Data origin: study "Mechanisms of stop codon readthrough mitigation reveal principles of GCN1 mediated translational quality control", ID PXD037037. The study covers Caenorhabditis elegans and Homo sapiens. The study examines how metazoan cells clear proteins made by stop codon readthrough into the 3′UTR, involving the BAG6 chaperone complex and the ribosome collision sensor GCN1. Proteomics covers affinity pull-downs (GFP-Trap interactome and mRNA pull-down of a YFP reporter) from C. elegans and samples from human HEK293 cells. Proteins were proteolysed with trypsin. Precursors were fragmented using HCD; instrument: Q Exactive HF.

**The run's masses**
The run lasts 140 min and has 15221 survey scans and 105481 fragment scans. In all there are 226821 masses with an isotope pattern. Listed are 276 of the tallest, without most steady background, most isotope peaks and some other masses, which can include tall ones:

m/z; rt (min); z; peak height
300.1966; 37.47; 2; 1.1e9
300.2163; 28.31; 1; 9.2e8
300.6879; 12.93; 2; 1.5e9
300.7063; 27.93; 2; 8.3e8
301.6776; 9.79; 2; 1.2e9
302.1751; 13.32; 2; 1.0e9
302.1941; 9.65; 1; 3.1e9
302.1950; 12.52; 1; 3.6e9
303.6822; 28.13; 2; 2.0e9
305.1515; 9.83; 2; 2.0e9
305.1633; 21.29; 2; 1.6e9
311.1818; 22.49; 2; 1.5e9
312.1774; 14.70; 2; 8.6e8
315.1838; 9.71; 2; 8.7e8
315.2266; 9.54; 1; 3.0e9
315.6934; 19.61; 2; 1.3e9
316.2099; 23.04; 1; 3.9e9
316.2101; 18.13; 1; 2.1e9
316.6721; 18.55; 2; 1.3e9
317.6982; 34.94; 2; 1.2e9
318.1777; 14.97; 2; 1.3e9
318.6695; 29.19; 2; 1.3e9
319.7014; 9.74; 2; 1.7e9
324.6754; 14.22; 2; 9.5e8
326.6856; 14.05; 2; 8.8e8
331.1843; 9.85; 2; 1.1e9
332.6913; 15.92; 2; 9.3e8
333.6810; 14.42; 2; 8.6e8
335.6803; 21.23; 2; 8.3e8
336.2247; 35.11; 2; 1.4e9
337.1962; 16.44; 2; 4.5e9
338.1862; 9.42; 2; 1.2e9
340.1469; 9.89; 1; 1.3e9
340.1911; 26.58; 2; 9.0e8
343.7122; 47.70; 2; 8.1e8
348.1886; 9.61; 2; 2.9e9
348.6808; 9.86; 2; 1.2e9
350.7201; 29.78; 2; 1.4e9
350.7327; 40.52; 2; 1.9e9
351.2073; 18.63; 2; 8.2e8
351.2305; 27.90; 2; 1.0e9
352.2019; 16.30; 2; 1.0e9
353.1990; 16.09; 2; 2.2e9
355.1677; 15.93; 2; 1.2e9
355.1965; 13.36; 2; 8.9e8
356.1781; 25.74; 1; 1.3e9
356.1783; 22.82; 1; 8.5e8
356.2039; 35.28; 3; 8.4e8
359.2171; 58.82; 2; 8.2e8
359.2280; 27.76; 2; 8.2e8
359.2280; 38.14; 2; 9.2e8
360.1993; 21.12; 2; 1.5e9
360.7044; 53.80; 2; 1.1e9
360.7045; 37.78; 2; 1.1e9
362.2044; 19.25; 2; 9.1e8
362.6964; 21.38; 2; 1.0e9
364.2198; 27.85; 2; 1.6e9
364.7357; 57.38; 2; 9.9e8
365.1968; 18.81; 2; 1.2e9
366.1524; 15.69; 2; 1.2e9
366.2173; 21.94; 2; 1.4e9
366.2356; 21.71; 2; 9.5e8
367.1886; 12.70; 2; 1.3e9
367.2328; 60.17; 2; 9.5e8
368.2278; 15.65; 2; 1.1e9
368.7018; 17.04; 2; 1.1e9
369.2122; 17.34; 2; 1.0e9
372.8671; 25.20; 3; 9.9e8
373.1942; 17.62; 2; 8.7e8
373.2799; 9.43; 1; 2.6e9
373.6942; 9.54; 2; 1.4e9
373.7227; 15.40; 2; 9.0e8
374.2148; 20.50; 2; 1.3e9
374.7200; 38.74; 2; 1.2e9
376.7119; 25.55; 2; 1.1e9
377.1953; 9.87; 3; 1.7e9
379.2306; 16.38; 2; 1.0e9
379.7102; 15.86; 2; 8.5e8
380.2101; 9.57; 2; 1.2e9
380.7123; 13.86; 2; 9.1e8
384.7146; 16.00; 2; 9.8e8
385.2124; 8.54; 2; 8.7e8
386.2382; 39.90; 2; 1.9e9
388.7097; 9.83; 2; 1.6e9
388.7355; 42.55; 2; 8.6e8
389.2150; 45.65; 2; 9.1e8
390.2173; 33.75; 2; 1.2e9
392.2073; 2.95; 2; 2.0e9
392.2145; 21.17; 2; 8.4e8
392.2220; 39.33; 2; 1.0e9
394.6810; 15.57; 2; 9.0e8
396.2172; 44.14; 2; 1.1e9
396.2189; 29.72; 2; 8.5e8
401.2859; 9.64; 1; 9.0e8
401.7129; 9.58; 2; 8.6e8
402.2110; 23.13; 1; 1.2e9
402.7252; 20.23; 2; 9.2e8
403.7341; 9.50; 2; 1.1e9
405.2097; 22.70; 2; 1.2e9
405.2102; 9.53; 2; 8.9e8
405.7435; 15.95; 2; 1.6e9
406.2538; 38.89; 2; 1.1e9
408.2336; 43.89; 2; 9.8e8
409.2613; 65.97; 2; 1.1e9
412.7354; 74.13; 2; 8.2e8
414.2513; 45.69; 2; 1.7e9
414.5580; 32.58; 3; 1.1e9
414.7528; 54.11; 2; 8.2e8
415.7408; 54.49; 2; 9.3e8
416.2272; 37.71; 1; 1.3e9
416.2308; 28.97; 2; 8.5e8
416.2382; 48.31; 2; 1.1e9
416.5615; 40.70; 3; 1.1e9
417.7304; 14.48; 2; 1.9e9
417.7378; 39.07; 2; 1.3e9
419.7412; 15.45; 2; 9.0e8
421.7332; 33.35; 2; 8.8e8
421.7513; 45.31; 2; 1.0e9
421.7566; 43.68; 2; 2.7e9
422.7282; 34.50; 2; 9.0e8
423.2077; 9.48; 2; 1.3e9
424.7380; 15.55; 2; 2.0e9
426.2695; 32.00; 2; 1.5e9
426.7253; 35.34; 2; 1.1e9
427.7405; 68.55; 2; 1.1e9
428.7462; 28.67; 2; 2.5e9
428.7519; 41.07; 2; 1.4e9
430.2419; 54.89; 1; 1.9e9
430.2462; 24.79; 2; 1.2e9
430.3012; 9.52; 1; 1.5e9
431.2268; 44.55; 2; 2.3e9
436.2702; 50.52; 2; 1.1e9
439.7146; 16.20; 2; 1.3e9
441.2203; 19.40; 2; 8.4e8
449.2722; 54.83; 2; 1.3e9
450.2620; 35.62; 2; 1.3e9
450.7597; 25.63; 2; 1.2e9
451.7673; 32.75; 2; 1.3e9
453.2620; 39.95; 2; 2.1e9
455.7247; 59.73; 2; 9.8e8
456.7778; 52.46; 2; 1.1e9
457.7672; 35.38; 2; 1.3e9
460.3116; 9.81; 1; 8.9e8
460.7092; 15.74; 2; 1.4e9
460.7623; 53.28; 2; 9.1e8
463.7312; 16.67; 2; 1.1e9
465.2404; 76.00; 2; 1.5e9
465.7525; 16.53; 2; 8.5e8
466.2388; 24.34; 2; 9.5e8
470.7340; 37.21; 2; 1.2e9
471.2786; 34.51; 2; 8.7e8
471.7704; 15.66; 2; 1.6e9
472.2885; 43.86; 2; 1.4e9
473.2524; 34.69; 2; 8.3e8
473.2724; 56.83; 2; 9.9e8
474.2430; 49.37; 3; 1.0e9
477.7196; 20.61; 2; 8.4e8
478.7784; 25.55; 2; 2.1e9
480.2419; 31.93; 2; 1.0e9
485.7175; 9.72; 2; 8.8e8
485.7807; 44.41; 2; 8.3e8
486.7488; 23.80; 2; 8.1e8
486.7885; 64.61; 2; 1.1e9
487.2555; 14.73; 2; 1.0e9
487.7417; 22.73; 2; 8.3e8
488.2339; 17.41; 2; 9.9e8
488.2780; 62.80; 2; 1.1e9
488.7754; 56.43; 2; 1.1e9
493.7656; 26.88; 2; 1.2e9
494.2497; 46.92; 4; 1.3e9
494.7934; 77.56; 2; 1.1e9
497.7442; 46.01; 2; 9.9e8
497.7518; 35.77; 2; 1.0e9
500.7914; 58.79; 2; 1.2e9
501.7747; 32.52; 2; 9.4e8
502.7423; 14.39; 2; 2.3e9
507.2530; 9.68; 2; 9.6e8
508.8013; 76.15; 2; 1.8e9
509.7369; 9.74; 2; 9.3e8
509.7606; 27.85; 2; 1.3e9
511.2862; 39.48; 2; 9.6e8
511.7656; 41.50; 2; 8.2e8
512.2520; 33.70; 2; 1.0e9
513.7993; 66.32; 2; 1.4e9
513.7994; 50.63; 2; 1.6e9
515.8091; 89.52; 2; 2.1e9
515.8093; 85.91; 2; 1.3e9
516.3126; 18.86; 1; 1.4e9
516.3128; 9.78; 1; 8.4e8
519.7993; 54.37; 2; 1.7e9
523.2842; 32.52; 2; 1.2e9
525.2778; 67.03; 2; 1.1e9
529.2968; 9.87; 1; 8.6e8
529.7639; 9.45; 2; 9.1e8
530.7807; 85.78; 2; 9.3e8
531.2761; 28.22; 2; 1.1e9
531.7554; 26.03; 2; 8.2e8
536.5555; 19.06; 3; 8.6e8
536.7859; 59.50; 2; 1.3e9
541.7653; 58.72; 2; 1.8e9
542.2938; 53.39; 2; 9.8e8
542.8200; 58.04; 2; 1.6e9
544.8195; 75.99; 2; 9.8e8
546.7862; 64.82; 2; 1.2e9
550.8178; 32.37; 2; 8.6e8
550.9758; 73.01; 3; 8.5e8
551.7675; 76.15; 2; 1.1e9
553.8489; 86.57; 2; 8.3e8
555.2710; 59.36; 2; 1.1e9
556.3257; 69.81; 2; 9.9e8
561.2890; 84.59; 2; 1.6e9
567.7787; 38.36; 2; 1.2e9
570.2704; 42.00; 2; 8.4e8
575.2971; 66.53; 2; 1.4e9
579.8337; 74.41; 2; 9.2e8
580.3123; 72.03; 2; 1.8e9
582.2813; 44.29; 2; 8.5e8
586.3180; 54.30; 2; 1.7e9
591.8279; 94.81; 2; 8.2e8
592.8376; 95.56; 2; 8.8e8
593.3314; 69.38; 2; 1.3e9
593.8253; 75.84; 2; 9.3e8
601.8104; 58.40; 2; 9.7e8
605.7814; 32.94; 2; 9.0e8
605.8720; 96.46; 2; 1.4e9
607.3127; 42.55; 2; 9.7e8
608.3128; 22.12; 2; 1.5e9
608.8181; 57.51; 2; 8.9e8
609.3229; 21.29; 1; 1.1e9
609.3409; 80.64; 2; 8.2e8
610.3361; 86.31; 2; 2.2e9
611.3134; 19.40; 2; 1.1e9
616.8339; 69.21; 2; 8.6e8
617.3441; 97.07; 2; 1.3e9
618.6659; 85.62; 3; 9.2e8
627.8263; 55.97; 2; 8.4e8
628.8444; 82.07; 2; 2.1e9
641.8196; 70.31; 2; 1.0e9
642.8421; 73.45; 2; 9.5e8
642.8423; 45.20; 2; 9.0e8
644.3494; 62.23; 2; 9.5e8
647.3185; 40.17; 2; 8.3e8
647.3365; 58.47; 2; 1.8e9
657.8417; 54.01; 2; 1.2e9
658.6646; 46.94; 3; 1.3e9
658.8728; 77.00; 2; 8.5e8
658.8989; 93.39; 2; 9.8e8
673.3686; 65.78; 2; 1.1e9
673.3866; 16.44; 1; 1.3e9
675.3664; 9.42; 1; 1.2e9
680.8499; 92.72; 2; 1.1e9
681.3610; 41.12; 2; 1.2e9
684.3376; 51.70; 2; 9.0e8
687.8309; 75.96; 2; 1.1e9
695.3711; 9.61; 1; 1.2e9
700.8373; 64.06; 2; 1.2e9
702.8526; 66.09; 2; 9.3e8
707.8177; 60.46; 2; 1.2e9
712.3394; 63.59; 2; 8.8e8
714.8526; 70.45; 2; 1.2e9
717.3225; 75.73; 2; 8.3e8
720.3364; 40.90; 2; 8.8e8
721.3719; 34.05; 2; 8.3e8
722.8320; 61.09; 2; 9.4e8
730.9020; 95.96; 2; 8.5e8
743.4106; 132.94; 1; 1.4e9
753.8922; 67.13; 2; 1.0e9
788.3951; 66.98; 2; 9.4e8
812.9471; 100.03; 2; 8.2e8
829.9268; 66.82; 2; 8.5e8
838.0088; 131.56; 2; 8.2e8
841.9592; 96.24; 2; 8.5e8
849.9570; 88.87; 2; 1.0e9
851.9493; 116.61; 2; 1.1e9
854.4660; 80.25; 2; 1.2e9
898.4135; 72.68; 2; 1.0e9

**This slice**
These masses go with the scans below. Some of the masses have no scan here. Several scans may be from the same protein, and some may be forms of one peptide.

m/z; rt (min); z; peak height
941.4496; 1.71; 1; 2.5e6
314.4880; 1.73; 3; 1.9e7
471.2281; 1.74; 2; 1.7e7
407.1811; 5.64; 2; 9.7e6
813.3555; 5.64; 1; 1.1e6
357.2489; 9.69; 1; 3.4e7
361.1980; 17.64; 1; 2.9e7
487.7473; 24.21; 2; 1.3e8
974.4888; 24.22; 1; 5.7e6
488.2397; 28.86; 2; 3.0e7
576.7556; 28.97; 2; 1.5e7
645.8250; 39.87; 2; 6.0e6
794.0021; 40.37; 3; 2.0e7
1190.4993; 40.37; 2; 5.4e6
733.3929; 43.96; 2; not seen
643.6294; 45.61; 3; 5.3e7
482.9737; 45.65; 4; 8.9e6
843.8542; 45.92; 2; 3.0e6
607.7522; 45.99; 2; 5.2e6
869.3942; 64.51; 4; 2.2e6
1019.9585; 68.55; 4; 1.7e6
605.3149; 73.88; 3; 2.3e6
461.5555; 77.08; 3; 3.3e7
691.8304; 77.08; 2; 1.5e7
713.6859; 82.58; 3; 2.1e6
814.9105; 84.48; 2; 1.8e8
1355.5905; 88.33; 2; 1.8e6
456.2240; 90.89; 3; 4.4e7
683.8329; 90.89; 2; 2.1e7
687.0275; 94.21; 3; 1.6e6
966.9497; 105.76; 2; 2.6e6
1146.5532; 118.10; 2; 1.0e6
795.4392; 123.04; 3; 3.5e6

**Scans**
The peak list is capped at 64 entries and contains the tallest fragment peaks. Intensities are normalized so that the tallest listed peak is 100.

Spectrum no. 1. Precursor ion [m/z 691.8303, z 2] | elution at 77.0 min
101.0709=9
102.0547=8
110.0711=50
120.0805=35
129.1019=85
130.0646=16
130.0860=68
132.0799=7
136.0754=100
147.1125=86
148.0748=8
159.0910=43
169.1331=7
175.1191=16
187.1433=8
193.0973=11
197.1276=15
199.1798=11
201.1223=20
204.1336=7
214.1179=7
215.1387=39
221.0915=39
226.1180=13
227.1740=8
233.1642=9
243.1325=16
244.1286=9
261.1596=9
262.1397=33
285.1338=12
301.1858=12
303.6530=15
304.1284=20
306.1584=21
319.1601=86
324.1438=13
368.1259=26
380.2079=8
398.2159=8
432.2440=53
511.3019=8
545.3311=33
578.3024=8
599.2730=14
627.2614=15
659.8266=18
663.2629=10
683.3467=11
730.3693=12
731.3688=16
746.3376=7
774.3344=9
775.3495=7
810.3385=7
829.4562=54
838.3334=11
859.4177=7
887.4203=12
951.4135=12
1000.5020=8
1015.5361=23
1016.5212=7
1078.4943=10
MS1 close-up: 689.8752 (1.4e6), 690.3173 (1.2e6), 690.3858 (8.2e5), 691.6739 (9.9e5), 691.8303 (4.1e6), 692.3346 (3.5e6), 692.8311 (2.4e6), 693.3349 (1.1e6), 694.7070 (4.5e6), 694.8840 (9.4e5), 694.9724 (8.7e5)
ID: YGM[+15.9949]WHFLLGDK
Assignment confidence: 99%
Protein: NADH dehydrogenase [ubiquinone] 1 alpha subcomplex subunit 10, mitochondrial (NDUFA10, O95299, Homo sapiens)
Labelled peaks:
147.1125,y1
262.1397,y2
319.1601,y3
432.2440,y4
545.3311,y5
829.4562,y7
1015.5361,y8
221.0915,b2
368.1259,b3
838.3334,b6
951.4135,b7
129.1019,y1-H2O
130.0860,y1-NH3
244.1286,y2-H2O
304.1284,b3-CH4SO
627.2614,b5-CH4SO
774.3344,b6-CH4SO
887.4203,b7-CH4SO
1000.5020,b8-CH4SO
193.0973,a2
810.3385,a6
659.8266,precursor-CH4SO++
199.1798,internal LL-CO
227.1740,internal LL
233.1642,internal FL-CO
261.1596,internal FL
285.1338,internal HF
324.1438,internal WH
398.2159,internal HFL
511.3019,internal HFLL
110.0711,H immonium
120.0805,F immonium
136.0754,Y immonium
159.0910,W immonium

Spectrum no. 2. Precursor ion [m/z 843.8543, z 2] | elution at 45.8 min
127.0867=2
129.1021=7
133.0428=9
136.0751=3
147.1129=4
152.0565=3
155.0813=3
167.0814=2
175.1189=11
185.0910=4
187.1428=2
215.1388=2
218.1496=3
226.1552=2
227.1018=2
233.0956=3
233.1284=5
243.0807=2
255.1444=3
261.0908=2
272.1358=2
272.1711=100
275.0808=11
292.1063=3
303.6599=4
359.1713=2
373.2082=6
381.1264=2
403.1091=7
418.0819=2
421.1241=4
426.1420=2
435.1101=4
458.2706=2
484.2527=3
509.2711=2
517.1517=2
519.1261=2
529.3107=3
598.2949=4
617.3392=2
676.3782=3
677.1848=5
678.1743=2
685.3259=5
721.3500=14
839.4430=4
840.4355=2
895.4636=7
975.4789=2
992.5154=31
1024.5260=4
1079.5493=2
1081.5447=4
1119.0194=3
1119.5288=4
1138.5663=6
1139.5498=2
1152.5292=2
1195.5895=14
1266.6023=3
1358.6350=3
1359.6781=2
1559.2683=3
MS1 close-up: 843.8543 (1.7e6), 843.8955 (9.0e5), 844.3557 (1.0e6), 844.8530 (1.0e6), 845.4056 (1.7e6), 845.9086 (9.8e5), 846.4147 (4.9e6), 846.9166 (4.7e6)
ID: EMC[+57.0215]NC[+57.0215]PPLSNPDPR
Assignment confidence: 99%
Protein: Metalloendopeptidase OMA1, mitochondrial (OMA1, Q96E52, Homo sapiens)
Labelled peaks:
175.1189,y1
272.1711,y2
484.2527,y4
598.2949,y5
685.3259,y6
895.4636,y8
992.5154,y9
261.0908,b2
421.1241,b3
255.1444,y2-NH3
243.0807,b2-H2O
403.1091,b3-H2O
517.1517,b4-H2O
677.1848,b5-H2O
678.1743,b5-NH3
233.0956,a2
275.0808,internal C[+57.0215]N
435.1101,internal C[+57.0215]NC[+57.0215]
509.2711,internal PPLSN
133.0428,C(cam) immonium

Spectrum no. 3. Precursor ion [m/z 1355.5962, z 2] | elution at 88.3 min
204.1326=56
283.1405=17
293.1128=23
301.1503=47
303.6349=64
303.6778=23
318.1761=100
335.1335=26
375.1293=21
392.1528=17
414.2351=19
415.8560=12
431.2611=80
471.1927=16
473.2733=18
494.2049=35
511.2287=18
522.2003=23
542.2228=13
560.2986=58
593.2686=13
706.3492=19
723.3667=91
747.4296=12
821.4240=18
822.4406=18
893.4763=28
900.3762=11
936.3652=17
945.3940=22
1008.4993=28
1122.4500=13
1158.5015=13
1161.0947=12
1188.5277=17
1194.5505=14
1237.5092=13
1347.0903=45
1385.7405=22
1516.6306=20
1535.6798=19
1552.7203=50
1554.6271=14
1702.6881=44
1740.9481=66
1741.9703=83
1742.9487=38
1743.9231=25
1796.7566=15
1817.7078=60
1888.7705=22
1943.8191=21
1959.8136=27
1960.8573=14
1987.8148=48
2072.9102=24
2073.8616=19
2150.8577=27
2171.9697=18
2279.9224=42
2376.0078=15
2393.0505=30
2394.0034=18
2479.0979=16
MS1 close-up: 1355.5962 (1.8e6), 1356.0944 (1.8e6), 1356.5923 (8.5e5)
ID: NGYGFVEFEDSRDADDAVYELNGK
Assignment confidence: 99%
Protein: Serine/arginine-rich splicing factor 6 (SRSF6, Q13247, Homo sapiens)
Labelled peaks:
204.1326,y2
318.1761,y3
431.2611,y4
560.2986,y5
723.3667,y6
822.4406,y7
893.4763,y8
1008.4993,y9
1194.5505,y11
1552.7203,y14
2072.9102,y18
2171.9697,y19
1188.5277,y21++
335.1335,b3
392.1528,b4
1516.6306,b13
1702.6881,b15
1817.7078,b16
1888.7705,b17
1987.8148,b18
2150.8577,b19
2279.9224,b20
2393.0505,b21
301.1503,y3-NH3
414.2351,y4-NH3
706.3492,y6-NH3
1535.6798,y14-NH3
375.1293,b4-NH3
522.2003,b5-NH3
900.3762,b16-H2O++
936.3652,b17-NH3++
2376.0078,b21-NH3
1347.0903,precursor-NH3++
293.1128,internal YE

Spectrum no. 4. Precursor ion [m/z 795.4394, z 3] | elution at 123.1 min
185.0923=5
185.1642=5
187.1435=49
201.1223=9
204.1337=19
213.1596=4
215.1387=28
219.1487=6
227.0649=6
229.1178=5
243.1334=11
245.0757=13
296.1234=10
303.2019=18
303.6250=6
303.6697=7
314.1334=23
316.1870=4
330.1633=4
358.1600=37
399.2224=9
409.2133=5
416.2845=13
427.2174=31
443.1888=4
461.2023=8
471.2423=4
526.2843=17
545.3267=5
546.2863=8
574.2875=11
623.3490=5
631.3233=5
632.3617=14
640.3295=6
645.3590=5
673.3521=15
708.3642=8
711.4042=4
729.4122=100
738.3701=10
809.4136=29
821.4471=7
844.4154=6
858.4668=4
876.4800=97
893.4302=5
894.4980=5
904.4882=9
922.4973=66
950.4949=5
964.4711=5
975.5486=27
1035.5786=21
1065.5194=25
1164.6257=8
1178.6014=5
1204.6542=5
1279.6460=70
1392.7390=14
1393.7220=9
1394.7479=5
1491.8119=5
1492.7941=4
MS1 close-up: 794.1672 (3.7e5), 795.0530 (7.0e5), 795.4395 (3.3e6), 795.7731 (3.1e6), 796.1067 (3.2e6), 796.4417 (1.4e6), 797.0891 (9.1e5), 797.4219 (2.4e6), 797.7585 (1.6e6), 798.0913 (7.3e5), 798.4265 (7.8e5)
ID: IDAPSVKEHLLLDLGLEAEYR via the M+3 peak
Assignment confidence: 60%
Protein: Xaa-Pro aminopeptidase 1 (XPNPEP1, Q9NQW7, Homo sapiens), if the peptide is right
Labelled peaks:
950.4949,y8
1065.5194,y9
1178.6014,y10
229.1178,b2
711.4042,b7
201.1223,a2

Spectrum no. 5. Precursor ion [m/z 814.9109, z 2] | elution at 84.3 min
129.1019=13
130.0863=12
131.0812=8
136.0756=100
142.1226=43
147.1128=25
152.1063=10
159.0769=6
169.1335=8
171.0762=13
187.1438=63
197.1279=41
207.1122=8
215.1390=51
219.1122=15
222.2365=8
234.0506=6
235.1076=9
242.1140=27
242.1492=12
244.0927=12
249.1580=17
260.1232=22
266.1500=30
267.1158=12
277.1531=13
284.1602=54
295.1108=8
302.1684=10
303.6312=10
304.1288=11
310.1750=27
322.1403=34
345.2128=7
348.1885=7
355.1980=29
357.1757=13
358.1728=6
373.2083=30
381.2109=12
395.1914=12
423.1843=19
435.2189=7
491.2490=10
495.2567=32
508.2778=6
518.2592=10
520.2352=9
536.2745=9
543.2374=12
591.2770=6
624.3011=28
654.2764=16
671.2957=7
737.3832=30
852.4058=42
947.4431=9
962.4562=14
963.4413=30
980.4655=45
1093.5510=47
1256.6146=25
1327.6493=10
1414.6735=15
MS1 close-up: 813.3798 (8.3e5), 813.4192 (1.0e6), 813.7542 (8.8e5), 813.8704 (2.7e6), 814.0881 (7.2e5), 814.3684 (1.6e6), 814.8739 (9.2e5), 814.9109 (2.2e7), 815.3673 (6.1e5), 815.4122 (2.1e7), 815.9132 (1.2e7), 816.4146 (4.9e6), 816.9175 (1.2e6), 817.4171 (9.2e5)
ID: ITSAYLQDIENAYK
Assignment confidence: 99%
Protein: NADH dehydrogenase [ubiquinone] 1 alpha subcomplex subunit 10, mitochondrial (NDUFA10, O95299, Homo sapiens)
Labelled peaks:
147.1128,y1
310.1750,y2
381.2109,y3
495.2567,y4
624.3011,y5
737.3832,y6
852.4058,y7
980.4655,y8
1093.5510,y9
1256.6146,y10
1327.6493,y11
1414.6735,y12
215.1390,b2
302.1684,b3
373.2083,b4
536.2745,b5
129.1019,y1-H2O
130.0863,y1-NH3
962.4562,y8-H2O
963.4413,y8-NH3
197.1279,b2-H2O
284.1602,b3-H2O
355.1980,b4-H2O
518.2592,b5-H2O
187.1438,a2
345.2128,a4
508.2778,a5
131.0812,internal SA-CO
159.0769,internal SA
207.1122,internal AY-CO
235.1076,internal AY
242.1140,internal TSA-H2O
242.1492,internal LQ
244.0927,internal QD
249.1580,internal YL-CO
260.1232,internal TSA
277.1531,internal YL
304.1288,internal SAY-H2O
322.1403,internal SAY
348.1885,internal AYL
357.1757,internal LQD
423.1843,internal TSAY
136.0756,Y immonium

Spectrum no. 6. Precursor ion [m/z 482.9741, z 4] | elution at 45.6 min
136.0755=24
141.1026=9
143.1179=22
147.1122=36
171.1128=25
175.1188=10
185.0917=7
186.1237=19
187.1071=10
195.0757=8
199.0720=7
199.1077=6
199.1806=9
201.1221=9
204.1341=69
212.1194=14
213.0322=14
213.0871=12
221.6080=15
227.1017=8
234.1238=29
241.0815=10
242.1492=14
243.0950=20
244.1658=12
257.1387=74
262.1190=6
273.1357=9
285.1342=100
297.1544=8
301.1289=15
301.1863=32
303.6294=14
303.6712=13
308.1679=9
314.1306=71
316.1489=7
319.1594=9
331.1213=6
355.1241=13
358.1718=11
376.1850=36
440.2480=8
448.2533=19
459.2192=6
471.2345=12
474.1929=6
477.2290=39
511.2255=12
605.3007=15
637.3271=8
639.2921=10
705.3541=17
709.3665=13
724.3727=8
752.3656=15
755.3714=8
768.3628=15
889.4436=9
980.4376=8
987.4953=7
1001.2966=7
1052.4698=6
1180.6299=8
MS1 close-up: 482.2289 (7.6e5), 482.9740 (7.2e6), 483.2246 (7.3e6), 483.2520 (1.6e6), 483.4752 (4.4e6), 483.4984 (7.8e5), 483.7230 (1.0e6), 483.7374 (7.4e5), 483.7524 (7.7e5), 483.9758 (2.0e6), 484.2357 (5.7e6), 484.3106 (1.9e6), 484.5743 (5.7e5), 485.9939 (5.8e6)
ID: HFPEAGIHYPDSTTGDGK
Assignment confidence: 99%
Protein: NADH dehydrogenase [ubiquinone] 1 alpha subcomplex subunit 10, mitochondrial (NDUFA10, O95299, Homo sapiens)
Labelled peaks:
147.1122,y1
204.1341,y2
319.1594,y3
376.1850,y4
477.2290,y5
285.1342,b2
511.2255,b4
639.2921,b6
752.3656,b7
889.4436,b8
297.1544,b8+++
186.1237,y2-H2O
187.1071,y2-NH3
358.1718,y4-H2O
459.2192,y5-H2O
768.3628,b14-H2O++
257.1387,a2
724.3727,a7
143.1179,internal GI-CO
171.1128,internal GI
185.0917,internal PD-CO
199.1077,internal PE-CO
213.0871,internal PD
227.1017,internal PE
242.1492,internal AGI
273.1357,internal HY-CO
301.1289,internal HY
471.2345,internal GIHY
605.3007,internal PEAGIH
136.0755,Y immonium

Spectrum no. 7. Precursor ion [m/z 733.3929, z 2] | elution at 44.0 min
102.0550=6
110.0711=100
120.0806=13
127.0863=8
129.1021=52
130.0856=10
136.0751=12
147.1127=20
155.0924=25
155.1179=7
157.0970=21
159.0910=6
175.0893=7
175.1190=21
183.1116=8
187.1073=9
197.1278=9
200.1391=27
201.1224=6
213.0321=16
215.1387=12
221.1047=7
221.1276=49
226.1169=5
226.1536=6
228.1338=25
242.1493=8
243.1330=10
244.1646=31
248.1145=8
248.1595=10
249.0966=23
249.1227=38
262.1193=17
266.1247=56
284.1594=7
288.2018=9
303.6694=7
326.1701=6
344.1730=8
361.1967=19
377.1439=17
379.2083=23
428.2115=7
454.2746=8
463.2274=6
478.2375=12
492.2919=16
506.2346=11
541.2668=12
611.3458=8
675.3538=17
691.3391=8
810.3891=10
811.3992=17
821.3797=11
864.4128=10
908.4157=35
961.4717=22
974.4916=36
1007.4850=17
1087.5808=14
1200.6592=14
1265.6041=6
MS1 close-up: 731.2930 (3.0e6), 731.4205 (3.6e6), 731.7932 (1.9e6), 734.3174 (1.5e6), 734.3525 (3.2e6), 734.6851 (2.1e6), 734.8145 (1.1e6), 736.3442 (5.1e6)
ID: HQILPK[+58.0055]EQWTK
Assignment confidence: 75%
Protein: Cytochrome b-c1 complex subunit 7 (UQCRB, P14927, Homo sapiens), if the peptide is right
Labelled peaks:
147.1127,y1
248.1595,y2
691.3391,y5
974.4916,y7
1087.5808,y8
1200.6592,y9
266.1247,b2
379.2083,b3
492.2919,b4
129.1021,y1-H2O
130.0856,y1-NH3
248.1145,b2-H2O
249.0966,b2-NH3
361.1967,b3-H2O
102.0550,E immonium
110.0711,H immonium
159.0910,W immonium

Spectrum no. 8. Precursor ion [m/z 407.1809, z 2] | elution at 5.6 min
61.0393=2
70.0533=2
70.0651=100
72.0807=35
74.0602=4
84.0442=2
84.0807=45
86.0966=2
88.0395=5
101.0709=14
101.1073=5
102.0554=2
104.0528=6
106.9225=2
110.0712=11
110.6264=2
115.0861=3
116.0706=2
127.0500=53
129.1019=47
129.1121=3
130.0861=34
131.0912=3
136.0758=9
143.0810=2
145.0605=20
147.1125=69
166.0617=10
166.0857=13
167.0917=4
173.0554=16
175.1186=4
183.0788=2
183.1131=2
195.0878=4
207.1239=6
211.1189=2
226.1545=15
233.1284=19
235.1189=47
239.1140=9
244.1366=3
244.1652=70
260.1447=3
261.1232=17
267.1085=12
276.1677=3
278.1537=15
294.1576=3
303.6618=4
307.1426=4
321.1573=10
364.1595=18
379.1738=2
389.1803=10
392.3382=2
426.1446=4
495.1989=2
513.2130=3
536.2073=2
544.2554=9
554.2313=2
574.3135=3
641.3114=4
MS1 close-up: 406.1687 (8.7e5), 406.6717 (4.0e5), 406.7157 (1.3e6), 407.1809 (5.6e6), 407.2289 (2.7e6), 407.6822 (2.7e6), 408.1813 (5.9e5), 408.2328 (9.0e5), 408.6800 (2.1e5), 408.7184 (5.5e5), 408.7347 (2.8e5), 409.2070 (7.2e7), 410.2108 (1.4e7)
ID: GDPHEMK
Assignment confidence: 90%
Protein: NADH dehydrogenase [ubiquinone] 1 alpha subcomplex subunit 10, mitochondrial (NDUFA10, O95299, Homo sapiens)
Labelled peaks:
147.1125,y1
278.1537,y2
544.2554,y4
641.3114,y5
321.1573,y5++
173.0554,b2
536.2073,b5
129.1019,y1-H2O
130.0861,y1-NH3
260.1447,y2-H2O
261.1232,y2-NH3
389.1803,y3-H2O
145.0605,a2
364.1595,internal PHE
495.1989,internal PHEM
70.0651,P immonium
84.0442,E-H2O immonium
84.0807,K-NH3 immonium
88.0395,D immonium
101.1073,K immonium
102.0554,E immonium
104.0528,M immonium
110.0712,H immonium
131.0912,y1-NH3 iso1

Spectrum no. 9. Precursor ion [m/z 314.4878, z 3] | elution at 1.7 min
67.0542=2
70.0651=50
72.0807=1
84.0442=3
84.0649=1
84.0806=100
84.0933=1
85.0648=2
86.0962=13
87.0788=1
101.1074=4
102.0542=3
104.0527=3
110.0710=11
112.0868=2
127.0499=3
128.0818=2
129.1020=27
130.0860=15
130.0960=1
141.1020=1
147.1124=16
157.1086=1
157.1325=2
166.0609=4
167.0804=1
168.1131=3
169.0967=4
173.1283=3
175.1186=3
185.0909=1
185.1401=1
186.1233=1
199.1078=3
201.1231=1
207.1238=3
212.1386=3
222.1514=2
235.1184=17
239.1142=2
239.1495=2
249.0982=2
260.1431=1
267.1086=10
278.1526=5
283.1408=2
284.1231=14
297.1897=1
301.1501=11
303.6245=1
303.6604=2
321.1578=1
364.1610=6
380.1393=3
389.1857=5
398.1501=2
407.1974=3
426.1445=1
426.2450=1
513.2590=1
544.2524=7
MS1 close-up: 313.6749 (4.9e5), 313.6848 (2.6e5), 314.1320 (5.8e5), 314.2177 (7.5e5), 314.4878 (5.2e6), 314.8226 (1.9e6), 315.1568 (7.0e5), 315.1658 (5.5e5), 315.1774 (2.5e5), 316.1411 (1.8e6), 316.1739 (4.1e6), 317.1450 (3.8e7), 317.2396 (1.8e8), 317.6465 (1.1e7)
Compared with scan 8, this peptide measures about 128.09 Da heavier. Shared peaks include that scan's y1, y2, y4 and y5++. Shifted by that mass: scan 8's b2 to 301.1501 (b3 here).
ID: KGDPHEMK
Assignment confidence: 99%
Protein: NADH dehydrogenase [ubiquinone] 1 alpha subcomplex subunit 10, mitochondrial (NDUFA10, O95299, Homo sapiens)
Labelled peaks:
147.1124,y1
278.1526,y2
407.1974,y3
544.2524,y4
321.1578,y5++
186.1233,b2
301.1501,b3
129.1020,y1-H2O
130.0860,y1-NH3
260.1431,y2-H2O
389.1857,y3-H2O
168.1131,b2-H2O
169.0967,b2-NH3
283.1408,b3-H2O
284.1231,b3-NH3
101.1074,a1
364.1610,internal PHE
380.1393,internal HEM-H2O
398.1501,internal HEM
70.0651,P immonium
84.0442,E-H2O immonium
84.0806,K-NH3 immonium
102.0542,E immonium
104.0527,M immonium
110.0710,H immonium

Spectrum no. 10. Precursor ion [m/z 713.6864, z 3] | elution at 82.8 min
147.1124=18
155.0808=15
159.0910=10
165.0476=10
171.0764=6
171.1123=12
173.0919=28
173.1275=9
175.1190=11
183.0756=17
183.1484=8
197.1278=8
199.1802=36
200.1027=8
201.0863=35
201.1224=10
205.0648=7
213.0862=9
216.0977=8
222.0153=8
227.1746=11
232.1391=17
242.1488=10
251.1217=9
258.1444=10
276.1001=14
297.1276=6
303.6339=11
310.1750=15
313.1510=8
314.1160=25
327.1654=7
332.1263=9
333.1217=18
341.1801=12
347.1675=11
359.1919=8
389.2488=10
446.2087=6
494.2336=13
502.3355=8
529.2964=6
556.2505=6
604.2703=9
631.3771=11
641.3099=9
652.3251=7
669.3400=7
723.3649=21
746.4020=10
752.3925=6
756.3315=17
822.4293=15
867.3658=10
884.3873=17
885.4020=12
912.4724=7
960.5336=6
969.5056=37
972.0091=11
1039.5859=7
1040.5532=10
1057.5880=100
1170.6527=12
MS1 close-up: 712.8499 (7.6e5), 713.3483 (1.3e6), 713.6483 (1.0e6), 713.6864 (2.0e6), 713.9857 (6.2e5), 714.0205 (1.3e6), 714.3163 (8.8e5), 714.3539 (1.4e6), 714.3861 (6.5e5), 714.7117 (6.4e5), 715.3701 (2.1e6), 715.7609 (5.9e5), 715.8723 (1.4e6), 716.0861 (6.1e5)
ID: EAMFSAGM[+15.9949]QLPTLDEINKK
Assignment confidence: 99%
Protein: RNA polymerase-associated protein RTF1 homolog (RTF1, Q92541, Homo sapiens)
Labelled peaks:
147.1124,y1
389.2488,y3
502.3355,y4
631.3771,y5
746.4020,y6
960.5336,y8
1057.5880,y9
529.2964,y9++
201.0863,b2
332.1263,b3
1040.5532,y9-NH3
183.0756,b2-H2O
314.1160,b3-H2O
173.0919,a2
216.0977,internal SAG
276.1001,internal AGM[+15.9949]
333.1217,internal GM[+15.9949]Q
446.2087,internal GM[+15.9949]QL
669.3400,internal PTLDEI

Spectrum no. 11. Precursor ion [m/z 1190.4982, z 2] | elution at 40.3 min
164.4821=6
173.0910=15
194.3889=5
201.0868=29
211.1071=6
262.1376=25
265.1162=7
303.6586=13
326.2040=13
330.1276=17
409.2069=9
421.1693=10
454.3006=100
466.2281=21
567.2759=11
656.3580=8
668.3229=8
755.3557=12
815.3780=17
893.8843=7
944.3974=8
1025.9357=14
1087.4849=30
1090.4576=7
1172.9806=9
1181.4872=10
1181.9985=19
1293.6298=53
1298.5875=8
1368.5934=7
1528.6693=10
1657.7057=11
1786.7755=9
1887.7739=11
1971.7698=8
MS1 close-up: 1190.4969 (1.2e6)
ID: AEEYTEETEEREESTTGFDK
Assignment confidence: 99%
Protein: Thyroid hormone receptor-associated protein 3 (THRAP3, Q9Y2W1, Homo sapiens)
Labelled peaks:
262.1376,y2
409.2069,y3
466.2281,y4
567.2759,y5
668.3229,y6
755.3557,y7
1298.5875,y11
1528.6693,y13
1657.7057,y14
1786.7755,y15
893.8843,y15++
1887.7739,y16
944.3974,y16++
1025.9357,y17++
1090.4576,y18++
201.0868,b2
330.1276,b3
1971.7698,b17
173.0910,a2
1181.4872,precursor-H2O++
1181.9985,precursor-NH3++
265.1162,internal YT
421.1693,internal TGFD

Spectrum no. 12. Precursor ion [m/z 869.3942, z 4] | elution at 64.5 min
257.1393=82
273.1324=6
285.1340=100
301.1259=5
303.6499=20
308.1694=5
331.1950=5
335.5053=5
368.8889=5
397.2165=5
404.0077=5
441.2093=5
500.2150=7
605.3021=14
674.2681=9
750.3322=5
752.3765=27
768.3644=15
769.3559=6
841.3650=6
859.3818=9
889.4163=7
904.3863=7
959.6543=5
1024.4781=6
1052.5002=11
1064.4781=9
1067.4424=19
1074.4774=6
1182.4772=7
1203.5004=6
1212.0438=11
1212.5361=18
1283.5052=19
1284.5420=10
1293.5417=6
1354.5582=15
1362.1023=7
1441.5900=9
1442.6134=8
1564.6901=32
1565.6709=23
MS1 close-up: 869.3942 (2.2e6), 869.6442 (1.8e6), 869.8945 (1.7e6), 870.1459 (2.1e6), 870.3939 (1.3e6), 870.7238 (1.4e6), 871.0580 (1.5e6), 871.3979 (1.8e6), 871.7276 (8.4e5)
ID: HFPEAGIHYPDSTTGDGKPLATDYN[-17.0265]GNC[+57.0215]SLEK
Assignment confidence: 25%
Competing matches: HFPEAGIHYPDSTTGDGKPLATDYNGN[-17.0265]C[+57.0215]SLEK [15%]
Same sequence; the site is what is uncertain.
Protein: NADH dehydrogenase [ubiquinone] 1 alpha subcomplex subunit 10, mitochondrial (NDUFA10, O95299, Homo sapiens), if the peptide is right
Labelled peaks (top candidate):
750.3322,y6
904.3863,y8
1067.4424,y9
1182.4772,y10
1283.5052,y11
1354.5582,y12
1564.6901,y14
1212.0438,y23++
1362.1023,y25++
285.1340,b2
752.3765,b7
889.4163,b8
1052.5002,b9
1203.5004,y23-NH3++
1284.5420,y24-H2O++
768.3644,b14-H2O++
257.1393,a2
308.1694,internal GIH
605.3021,internal PEAGIH
1212.5361,y23++ iso1

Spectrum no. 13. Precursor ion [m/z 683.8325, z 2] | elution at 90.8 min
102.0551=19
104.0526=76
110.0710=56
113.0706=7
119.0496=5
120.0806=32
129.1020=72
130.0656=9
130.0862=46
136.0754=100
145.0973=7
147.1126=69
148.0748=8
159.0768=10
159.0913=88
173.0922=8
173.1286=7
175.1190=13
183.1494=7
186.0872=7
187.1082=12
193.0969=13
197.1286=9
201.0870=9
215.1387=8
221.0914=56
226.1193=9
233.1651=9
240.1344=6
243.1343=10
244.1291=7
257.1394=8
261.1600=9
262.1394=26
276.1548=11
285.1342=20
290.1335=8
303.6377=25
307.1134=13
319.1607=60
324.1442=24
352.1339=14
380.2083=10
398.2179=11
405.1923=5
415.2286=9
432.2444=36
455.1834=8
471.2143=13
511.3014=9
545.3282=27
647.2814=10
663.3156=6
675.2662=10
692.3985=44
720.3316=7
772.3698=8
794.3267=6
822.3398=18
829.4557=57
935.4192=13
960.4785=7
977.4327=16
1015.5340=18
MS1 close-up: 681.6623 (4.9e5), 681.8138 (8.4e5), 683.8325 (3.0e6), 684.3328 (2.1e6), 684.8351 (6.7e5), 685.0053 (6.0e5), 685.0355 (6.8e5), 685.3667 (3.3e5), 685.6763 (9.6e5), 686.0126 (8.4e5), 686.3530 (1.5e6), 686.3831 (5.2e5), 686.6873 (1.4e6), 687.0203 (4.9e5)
Compared with scan 1, this peptide measures about 16.00 Da lighter. Shared peaks include that scan's b2, y1, y2, y3, y4, y5, y7 and y8. Moved by the same mass: that scan's b3 to 352.1339, b6 to 822.3398, b7 to 935.4192.
ID: YGMWHFLLGDK
Assignment confidence: 99%
Protein: NADH dehydrogenase [ubiquinone] 1 alpha subcomplex subunit 10, mitochondrial (NDUFA10, O95299, Homo sapiens)
Labelled peaks:
147.1126,y1
262.1394,y2
319.1607,y3
432.2444,y4
545.3282,y5
692.3985,y6
829.4557,y7
415.2286,y7++
1015.5340,y8
221.0914,b2
352.1339,b3
675.2662,b5
822.3398,b6
935.4192,b7
129.1020,y1-H2O
130.0862,y1-NH3
244.1291,y2-H2O
193.0969,a2
233.1651,internal FL-CO
257.1394,internal HF-CO
261.1600,internal FL
285.1342,internal HF
324.1442,internal WH
398.2179,internal HFL
455.1834,internal MWH
471.2143,internal WHF
511.3014,internal HFLL
104.0526,M immonium
110.0710,H immonium
120.0806,F immonium
136.0754,Y immonium
159.0913,W immonium

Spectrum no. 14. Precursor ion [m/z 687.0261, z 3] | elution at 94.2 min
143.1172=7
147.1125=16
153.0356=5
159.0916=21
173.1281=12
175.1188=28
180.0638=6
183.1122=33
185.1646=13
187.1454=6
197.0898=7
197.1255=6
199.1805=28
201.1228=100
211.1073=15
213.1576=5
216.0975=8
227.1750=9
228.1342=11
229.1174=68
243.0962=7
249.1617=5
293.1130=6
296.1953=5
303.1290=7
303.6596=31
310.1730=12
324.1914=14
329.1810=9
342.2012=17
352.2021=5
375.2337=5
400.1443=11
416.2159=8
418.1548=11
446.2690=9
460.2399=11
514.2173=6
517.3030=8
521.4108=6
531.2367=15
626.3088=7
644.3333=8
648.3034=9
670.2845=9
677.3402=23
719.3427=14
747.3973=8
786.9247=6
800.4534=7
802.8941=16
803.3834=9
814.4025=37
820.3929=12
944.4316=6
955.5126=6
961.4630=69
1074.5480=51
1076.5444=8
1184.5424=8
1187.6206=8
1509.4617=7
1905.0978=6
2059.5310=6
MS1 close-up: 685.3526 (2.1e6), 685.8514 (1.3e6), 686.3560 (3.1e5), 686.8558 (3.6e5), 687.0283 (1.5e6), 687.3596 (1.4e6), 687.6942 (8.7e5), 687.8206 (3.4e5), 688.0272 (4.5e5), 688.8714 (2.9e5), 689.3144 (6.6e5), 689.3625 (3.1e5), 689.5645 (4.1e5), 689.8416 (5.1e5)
ID: EVIIDSTNIIFHC[+57.0215]AATVR
Assignment confidence: 99%
Protein: Fatty acyl-CoA reductase 1 (FAR1, Q8WVX9, Homo sapiens)
Labelled peaks:
175.1188,y1
375.2337,y3
446.2690,y4
517.3030,y5
677.3402,y6
814.4025,y7
961.4630,y8
1074.5480,y9
1187.6206,y10
802.8941,y14++
229.1174,b2
342.2012,b3
944.4316,y8-NH3
211.1073,b2-H2O
324.1914,b3-H2O
201.1228,a2
185.1646,internal VI-CO
199.1805,internal II-CO
213.1576,internal VI
216.0975,internal TN
227.1750,internal II
228.1342,internal NI
303.1290,internal STN
329.1810,internal TNI
416.2159,internal STNI
418.1548,internal DSTN

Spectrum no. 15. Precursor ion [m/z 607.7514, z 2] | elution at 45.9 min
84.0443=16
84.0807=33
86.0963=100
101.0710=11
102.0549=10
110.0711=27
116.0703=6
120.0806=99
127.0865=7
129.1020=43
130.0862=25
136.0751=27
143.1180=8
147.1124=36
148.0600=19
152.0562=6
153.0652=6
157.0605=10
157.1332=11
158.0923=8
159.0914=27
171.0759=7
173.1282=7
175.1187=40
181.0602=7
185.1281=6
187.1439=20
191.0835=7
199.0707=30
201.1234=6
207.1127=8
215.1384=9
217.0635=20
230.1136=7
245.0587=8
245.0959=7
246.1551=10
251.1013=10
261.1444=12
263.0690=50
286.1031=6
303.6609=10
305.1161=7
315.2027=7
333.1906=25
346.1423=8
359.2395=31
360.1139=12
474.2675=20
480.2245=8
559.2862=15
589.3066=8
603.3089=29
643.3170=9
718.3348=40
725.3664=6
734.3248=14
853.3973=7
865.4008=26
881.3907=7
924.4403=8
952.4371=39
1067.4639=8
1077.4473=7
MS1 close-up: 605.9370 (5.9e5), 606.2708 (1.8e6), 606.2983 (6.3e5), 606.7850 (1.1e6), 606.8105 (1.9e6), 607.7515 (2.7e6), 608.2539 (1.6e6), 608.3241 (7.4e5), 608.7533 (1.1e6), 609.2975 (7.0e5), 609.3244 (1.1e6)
ID: M[+15.9949]DSFDEDLAR
Assignment confidence: 99%
Protein: Thyroid hormone receptor-associated protein 3 (THRAP3, Q9Y2W1, Homo sapiens)
Labelled peaks:
175.1187,y1
246.1551,y2
359.2395,y3
474.2675,y4
603.3089,y5
718.3348,y6
865.4008,y7
952.4371,y8
1067.4639,y9
263.0690,b2
158.0923,y1-NH3
199.0707,b2-CH4SO
245.0587,b2-H2O
286.1031,b3-CH4SO
157.1332,internal LA-CO
185.1281,internal LA
84.0443,E-H2O immonium
86.0963,L/I immonium
102.0549,E immonium
120.0806,F immonium

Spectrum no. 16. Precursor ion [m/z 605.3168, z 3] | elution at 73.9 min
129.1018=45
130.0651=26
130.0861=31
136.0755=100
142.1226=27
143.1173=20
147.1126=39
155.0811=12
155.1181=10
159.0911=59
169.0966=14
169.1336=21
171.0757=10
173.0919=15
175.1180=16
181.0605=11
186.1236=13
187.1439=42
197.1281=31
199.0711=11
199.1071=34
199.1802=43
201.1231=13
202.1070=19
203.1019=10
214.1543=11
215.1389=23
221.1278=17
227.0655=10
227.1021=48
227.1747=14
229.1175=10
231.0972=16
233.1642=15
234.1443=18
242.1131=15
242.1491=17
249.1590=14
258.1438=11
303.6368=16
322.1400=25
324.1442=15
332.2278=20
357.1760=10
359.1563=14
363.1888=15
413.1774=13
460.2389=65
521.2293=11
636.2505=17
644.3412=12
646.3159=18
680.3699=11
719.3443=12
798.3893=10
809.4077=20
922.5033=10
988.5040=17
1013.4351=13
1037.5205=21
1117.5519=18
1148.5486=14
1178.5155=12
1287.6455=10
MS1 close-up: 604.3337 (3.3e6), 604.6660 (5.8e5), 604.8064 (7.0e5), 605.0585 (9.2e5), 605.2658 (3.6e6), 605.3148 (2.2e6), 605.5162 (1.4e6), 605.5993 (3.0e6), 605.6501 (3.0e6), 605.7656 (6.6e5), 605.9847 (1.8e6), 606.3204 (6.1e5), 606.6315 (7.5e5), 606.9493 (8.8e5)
Relative to scan 5, this peptide measures about 185.12 Da heavier. Recurring here: that scan's b2 and y1. Moved by the same mass: that scan's y4 to 680.3699 (y5 here), y5 to 809.4077 (y6 here), y6 to 922.5033 (y7 here), y7 to 1037.5205 (y8 here).
ID: ITSAYLQDIENAYK[+57.0215]K
Assignment confidence: 90%
Protein: NADH dehydrogenase [ubiquinone] 1 alpha subcomplex subunit 10, mitochondrial (NDUFA10, O95299, Homo sapiens)
Labelled peaks:
147.1126,y1
332.2278,y2
680.3699,y5
809.4077,y6
922.5033,y7
1037.5205,y8
215.1389,b2
129.1018,y1-H2O
130.0861,y1-NH3
1148.5486,y9-NH3
197.1281,b2-H2O
988.5040,b9-NH3
1117.5519,b10-NH3
187.1439,a2
322.1400,internal SAY
357.1760,internal LQD
136.0755,Y immonium

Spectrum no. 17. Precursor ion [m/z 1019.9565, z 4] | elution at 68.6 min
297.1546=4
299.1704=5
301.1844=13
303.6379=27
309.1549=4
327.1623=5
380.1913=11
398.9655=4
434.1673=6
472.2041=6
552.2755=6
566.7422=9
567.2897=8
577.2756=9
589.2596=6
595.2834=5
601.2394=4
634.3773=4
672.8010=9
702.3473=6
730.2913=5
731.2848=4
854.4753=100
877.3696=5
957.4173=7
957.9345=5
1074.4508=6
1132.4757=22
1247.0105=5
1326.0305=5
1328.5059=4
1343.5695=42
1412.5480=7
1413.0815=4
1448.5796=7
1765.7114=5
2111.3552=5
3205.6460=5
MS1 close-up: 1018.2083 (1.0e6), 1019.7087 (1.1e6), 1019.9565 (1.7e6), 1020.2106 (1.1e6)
ID: DEVQEM[+15.9949]C[+57.0215]ETAVEYAPDYQSFWTFLHLESTFEEK via the M+2 peak
Assignment confidence: 45%
Protein: Zinc finger C3H1 domain-containing protein (ZFC3H1, O60293, Homo sapiens), if the peptide is right
Labelled peaks:
552.2755,y4
327.1623,y5++
472.2041,b4
601.2394,b5

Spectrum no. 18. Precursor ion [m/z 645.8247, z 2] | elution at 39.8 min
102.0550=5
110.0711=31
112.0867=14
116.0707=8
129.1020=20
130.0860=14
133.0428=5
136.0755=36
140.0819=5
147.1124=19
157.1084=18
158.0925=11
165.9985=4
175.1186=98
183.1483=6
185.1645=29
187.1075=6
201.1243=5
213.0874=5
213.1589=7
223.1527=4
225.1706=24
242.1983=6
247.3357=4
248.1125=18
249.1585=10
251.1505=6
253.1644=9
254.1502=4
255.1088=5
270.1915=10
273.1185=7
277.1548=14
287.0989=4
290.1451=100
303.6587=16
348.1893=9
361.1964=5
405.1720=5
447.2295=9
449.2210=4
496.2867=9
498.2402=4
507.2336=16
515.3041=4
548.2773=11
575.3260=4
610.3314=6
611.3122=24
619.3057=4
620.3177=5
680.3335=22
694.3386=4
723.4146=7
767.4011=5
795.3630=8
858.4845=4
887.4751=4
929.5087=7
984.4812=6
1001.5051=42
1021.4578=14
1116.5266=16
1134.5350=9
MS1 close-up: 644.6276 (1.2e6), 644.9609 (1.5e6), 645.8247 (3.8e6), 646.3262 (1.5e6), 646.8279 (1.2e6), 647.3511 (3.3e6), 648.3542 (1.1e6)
ID: RLPENLYN[+0.9840]DR
Assignment confidence: 99%
Protein: Cytochrome b-c1 complex subunit 7 (UQCRB, P14927, Homo sapiens)
Labelled peaks:
175.1186,y1
290.1451,y2
405.1720,y3
795.3630,y6
1021.4578,y8
1134.5350,y9
270.1915,b2
496.2867,b4
610.3314,b5
723.4146,b6
1001.5051,b8
1116.5266,b9
157.1084,y1-H2O
158.0925,y1-NH3
273.1185,y2-NH3
253.1644,b2-NH3
984.4812,b8-NH3
242.1983,a2
249.1585,internal LY-CO
277.1548,internal LY
102.0550,E immonium
112.0867,R-NH3 immonium
136.0755,Y immonium

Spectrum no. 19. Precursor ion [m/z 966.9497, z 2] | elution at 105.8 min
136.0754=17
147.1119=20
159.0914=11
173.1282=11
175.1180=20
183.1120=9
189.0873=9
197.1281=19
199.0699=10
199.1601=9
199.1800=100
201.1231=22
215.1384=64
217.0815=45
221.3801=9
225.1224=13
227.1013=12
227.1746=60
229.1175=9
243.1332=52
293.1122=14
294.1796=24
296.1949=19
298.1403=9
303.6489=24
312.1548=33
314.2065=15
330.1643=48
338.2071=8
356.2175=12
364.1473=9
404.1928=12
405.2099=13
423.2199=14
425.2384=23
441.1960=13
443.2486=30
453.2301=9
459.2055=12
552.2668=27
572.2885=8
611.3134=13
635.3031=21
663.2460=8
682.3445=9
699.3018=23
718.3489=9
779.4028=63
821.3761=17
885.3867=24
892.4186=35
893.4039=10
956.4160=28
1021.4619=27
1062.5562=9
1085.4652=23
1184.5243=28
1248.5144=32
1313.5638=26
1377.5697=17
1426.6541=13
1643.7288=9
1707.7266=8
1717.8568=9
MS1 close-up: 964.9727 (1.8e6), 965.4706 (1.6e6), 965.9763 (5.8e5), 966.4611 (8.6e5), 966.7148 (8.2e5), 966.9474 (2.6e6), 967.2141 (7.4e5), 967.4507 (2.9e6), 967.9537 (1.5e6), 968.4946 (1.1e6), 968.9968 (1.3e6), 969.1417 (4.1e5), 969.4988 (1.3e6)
ID: LLSELEYEAWM[+15.9949]EEFK
Assignment confidence: 99%
Protein: Metalloendopeptidase OMA1, mitochondrial (OMA1, Q96E52, Homo sapiens)
Labelled peaks:
147.1119,y1
294.1796,y2
423.2199,y3
552.2668,y4
699.3018,y5
885.3867,y6
956.4160,y7
1085.4652,y8
1248.5144,y9
1377.5697,y10
227.1746,b2
314.2065,b3
443.2486,b4
405.2099,y3-H2O
635.3031,y5-CH4SO
821.3761,y6-CH4SO
892.4186,y7-CH4SO
1021.4619,y8-CH4SO
1184.5243,y9-CH4SO
1313.5638,y10-CH4SO
1426.6541,y11-CH4SO
296.1949,b3-H2O
425.2384,b4-H2O
199.1800,a2
312.1548,internal LSE-H2O
330.1643,internal LSE
364.1473,internal YEA
459.2055,internal SELE
136.0754,Y immonium
159.0914,W immonium

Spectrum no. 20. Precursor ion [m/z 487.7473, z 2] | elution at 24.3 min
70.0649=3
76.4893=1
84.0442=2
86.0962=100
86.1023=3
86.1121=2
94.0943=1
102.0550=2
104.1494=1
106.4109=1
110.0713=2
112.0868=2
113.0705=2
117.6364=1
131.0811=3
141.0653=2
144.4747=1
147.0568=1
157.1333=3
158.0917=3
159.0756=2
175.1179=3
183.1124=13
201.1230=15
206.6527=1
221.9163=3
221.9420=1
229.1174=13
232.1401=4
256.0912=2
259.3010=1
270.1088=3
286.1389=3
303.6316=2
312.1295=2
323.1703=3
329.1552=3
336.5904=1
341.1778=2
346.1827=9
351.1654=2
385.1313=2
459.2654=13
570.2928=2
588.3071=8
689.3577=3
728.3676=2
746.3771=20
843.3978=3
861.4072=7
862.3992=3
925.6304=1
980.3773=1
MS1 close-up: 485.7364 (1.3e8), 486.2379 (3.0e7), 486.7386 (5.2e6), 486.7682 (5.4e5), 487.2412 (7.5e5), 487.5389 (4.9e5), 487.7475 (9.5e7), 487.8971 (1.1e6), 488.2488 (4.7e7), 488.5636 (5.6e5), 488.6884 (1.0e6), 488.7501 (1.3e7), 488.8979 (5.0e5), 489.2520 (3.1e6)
ID: LDGTEINGR
Assignment confidence: 99%
Protein: Serine/arginine-rich splicing factor 6 (SRSF6, Q13247, Homo sapiens)
Labelled peaks:
175.1179,y1
232.1401,y2
346.1827,y3
459.2654,y4
588.3071,y5
689.3577,y6
746.3771,y7
861.4072,y8
229.1174,b2
286.1389,b3
158.0917,y1-NH3
329.1552,y3-NH3
570.2928,y5-H2O
728.3676,y7-H2O
843.3978,y8-H2O
201.1230,a2
131.0811,internal GT-CO
141.0653,internal GT-H2O
159.0756,internal GT
84.0442,E-H2O immonium
86.0962,L/I immonium
102.0550,E immonium
112.0868,R-NH3 immonium

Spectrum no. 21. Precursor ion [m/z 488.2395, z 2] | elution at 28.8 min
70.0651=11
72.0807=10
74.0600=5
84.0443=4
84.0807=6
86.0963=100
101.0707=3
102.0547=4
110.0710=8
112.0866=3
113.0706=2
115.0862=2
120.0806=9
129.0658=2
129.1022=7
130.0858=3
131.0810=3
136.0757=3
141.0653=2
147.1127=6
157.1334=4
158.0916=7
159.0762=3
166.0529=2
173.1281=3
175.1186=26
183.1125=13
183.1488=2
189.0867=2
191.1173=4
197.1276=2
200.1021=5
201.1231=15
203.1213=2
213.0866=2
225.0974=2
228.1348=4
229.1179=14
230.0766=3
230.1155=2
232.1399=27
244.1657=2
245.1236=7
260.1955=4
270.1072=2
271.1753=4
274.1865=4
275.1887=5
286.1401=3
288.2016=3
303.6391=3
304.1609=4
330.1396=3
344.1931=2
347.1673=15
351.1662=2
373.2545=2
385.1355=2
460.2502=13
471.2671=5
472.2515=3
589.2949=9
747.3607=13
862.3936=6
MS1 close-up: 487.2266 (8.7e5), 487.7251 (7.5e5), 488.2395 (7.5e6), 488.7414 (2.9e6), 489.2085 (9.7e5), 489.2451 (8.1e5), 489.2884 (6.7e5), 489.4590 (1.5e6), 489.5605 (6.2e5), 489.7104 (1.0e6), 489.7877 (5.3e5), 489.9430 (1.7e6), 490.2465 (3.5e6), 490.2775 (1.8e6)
Relative to scan 20, the neutral mass is about 0.98 Da heavier. Shared peaks include scan 20's b2, b3, y1 and y2. Moved by the same mass: scan 20's y3 to 347.1673, y4 to 460.2502, y5 to 589.2949, y7 to 747.3607, y8 to 862.3936.
ID: LDGTEIN[+0.9840]GR
Assignment confidence: 99%
Protein: Serine/arginine-rich splicing factor 6 (SRSF6, Q13247, Homo sapiens)
Labelled peaks:
175.1186,y1
232.1399,y2
347.1673,y3
460.2502,y4
589.2949,y5
747.3607,y7
862.3936,y8
229.1179,b2
286.1401,b3
158.0916,y1-NH3
330.1396,y3-NH3
201.1231,a2
131.0810,internal GT-CO
141.0653,internal GT-H2O
159.0762,internal GT
74.0600,T immonium
84.0443,E-H2O immonium
86.0963,L/I immonium
102.0547,E immonium
112.0866,R-NH3 immonium

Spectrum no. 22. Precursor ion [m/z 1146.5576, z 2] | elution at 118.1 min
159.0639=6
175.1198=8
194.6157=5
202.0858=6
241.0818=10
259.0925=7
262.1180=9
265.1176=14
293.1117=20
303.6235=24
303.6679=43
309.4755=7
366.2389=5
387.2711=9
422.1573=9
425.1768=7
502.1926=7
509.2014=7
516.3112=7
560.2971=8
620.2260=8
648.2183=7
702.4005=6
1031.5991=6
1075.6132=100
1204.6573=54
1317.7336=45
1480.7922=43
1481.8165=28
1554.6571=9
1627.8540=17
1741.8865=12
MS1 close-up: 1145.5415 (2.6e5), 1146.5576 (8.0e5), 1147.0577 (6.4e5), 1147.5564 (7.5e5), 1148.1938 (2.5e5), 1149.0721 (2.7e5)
ID: YEEENFYLEPYLK[+58.0055]EVIR
Assignment confidence: 75%
Protein: Cytochrome b-c1 complex subunit 7 (UQCRB, P14927, Homo sapiens), if the peptide is right
Labelled peaks:
175.1198,y1
387.2711,y3
516.3112,y4
702.4005,y5
1075.6132,y8
1204.6573,y9
1317.7336,y10
1480.7922,y11
1627.8540,y12
1741.8865,y13
293.1117,b2
422.1573,b3
648.2183,b5-NH3
265.1176,a2
241.0818,internal EE-H2O
259.0925,internal EE
262.1180,internal NF
425.1768,internal NFY

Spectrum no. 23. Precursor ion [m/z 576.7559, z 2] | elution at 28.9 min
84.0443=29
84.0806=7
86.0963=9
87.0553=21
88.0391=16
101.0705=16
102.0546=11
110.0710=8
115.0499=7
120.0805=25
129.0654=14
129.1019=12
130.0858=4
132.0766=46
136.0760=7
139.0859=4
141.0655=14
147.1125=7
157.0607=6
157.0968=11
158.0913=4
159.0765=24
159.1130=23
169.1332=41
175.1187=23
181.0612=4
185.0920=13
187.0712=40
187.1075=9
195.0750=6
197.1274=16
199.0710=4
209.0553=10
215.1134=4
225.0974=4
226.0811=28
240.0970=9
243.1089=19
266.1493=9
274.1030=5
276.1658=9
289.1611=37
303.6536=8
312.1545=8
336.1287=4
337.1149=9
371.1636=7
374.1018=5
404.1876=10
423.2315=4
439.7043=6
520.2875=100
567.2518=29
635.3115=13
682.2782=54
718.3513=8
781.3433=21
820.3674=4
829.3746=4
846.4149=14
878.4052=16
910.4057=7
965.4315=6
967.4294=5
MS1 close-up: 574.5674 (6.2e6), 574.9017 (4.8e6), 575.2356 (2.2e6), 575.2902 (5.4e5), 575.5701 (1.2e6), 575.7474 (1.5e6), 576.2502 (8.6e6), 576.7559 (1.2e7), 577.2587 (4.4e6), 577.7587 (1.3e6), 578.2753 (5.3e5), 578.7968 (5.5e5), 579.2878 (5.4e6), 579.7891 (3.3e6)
ID: NQQM[+15.9949]DPFTR
Assignment confidence: 98%
Protein: RNA polymerase-associated protein RTF1 homolog (RTF1, Q92541, Homo sapiens)
Labelled peaks:
175.1187,y1
276.1658,y2
423.2315,y3
520.2875,y4
635.3115,y5
910.4057,y7
243.1089,b2
371.1636,b3
158.0913,y1-NH3
718.3513,y6-CH4SO
225.0974,b2-H2O
226.0811,b2-NH3
87.0553,a1
215.1134,a2
84.0443,Q-NH3 immonium
88.0391,D immonium
101.0705,Q immonium
120.0805,F immonium

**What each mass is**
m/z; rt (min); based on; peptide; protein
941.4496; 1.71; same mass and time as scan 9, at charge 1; KGDPHEMK; NDUFA10
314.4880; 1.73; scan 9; KGDPHEMK; NDUFA10
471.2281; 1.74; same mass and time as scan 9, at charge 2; KGDPHEMK; NDUFA10
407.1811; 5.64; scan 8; GDPHEMK; NDUFA10
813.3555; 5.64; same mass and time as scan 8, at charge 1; GDPHEMK; NDUFA10
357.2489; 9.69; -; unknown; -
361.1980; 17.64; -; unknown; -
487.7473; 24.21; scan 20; LDGTEINGR; SRSF6
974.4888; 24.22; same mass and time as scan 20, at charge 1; LDGTEINGR; SRSF6
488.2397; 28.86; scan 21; LDGTEIN[+0.9840]GR; SRSF6
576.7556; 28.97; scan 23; NQQM[+15.9949]DPFTR; RTF1
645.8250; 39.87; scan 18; RLPENLYN[+0.9840]DR; UQCRB
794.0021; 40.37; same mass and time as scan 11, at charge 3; AEEYTEETEEREESTTGFDK; THRAP3
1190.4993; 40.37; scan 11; AEEYTEETEEREESTTGFDK; THRAP3
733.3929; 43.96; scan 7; HQILPK[+58.0055]EQWTK (uncertain); UQCRB, if the peptide is right
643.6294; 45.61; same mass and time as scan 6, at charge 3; HFPEAGIHYPDSTTGDGK; NDUFA10
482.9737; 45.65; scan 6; HFPEAGIHYPDSTTGDGK; NDUFA10
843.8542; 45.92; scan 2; EMC[+57.0215]NC[+57.0215]PPLSNPDPR; OMA1
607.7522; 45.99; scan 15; M[+15.9949]DSFDEDLAR; THRAP3
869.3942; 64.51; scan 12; HFPEAGIHYPDSTTGDGKPLATDYN[-17.0265]GNC[+57.0215]SLEK (only a guess); NDUFA10, if the peptide is right
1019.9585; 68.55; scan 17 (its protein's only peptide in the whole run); DEVQEM[+15.9949]C[+57.0215]ETAVEYAPDYQSFWTFLHLESTFEEK via the M+2 peak (only a guess); ZFC3H1, if the peptide is right (rests on one peptide)
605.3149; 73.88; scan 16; ITSAYLQDIENAYK[+57.0215]K; NDUFA10
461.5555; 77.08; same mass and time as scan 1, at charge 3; YGM[+15.9949]WHFLLGDK; NDUFA10
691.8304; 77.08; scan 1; YGM[+15.9949]WHFLLGDK; NDUFA10
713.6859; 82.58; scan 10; EAMFSAGM[+15.9949]QLPTLDEINKK; RTF1
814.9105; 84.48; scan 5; ITSAYLQDIENAYK; NDUFA10
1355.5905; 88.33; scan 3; NGYGFVEFEDSRDADDAVYELNGK; SRSF6
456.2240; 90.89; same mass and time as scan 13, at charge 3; YGMWHFLLGDK; NDUFA10
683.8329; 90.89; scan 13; YGMWHFLLGDK; NDUFA10
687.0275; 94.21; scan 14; EVIIDSTNIIFHC[+57.0215]AATVR; FAR1
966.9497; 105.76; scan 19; LLSELEYEAWM[+15.9949]EEFK; OMA1
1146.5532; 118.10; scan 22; YEEENFYLEPYLK[+58.0055]EVIR (uncertain); UQCRB, if the peptide is right
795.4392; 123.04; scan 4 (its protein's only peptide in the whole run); IDAPSVKEHLLLDLGLEAEYR via the M+3 peak (uncertain); XPNPEP1, if the peptide is right (rests on one peptide)

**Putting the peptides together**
- Scans 1, 5, 6, 8, 9, 13 and 16: 6 peptides of NADH dehydrogenase [ubiquinone] 1 alpha subcomplex subunit 10, mitochondrial (NDUFA10, O95299, Homo sapiens). These scans cover residues 38-48, 85-102 and 221-243 of its 355 residues. Scan 12 may belong here too.
- Scans 2 and 19: 2 peptides of Metalloendopeptidase OMA1, mitochondrial (OMA1, Q96E52, Homo sapiens). These scans cover residues 235-249 and 461-474 of its 524 residues.
- Scans 3, 20 and 21: 2 peptides of Serine/arginine-rich splicing factor 6 (SRSF6, Q13247, Homo sapiens). These scans cover residues 35-58 and 166-174 of its 344 residues.
- Scans 10 and 23: 2 peptides of RNA polymerase-associated protein RTF1 homolog (RTF1, Q92541, Homo sapiens). These scans cover residues 457-475 and 588-596 of its 710 residues.
- Scans 11 and 15: 2 peptides of Thyroid hormone receptor-associated protein 3 (THRAP3, Q9Y2W1, Homo sapiens). These scans cover residues 573-582 and 792-811 of its 955 residues.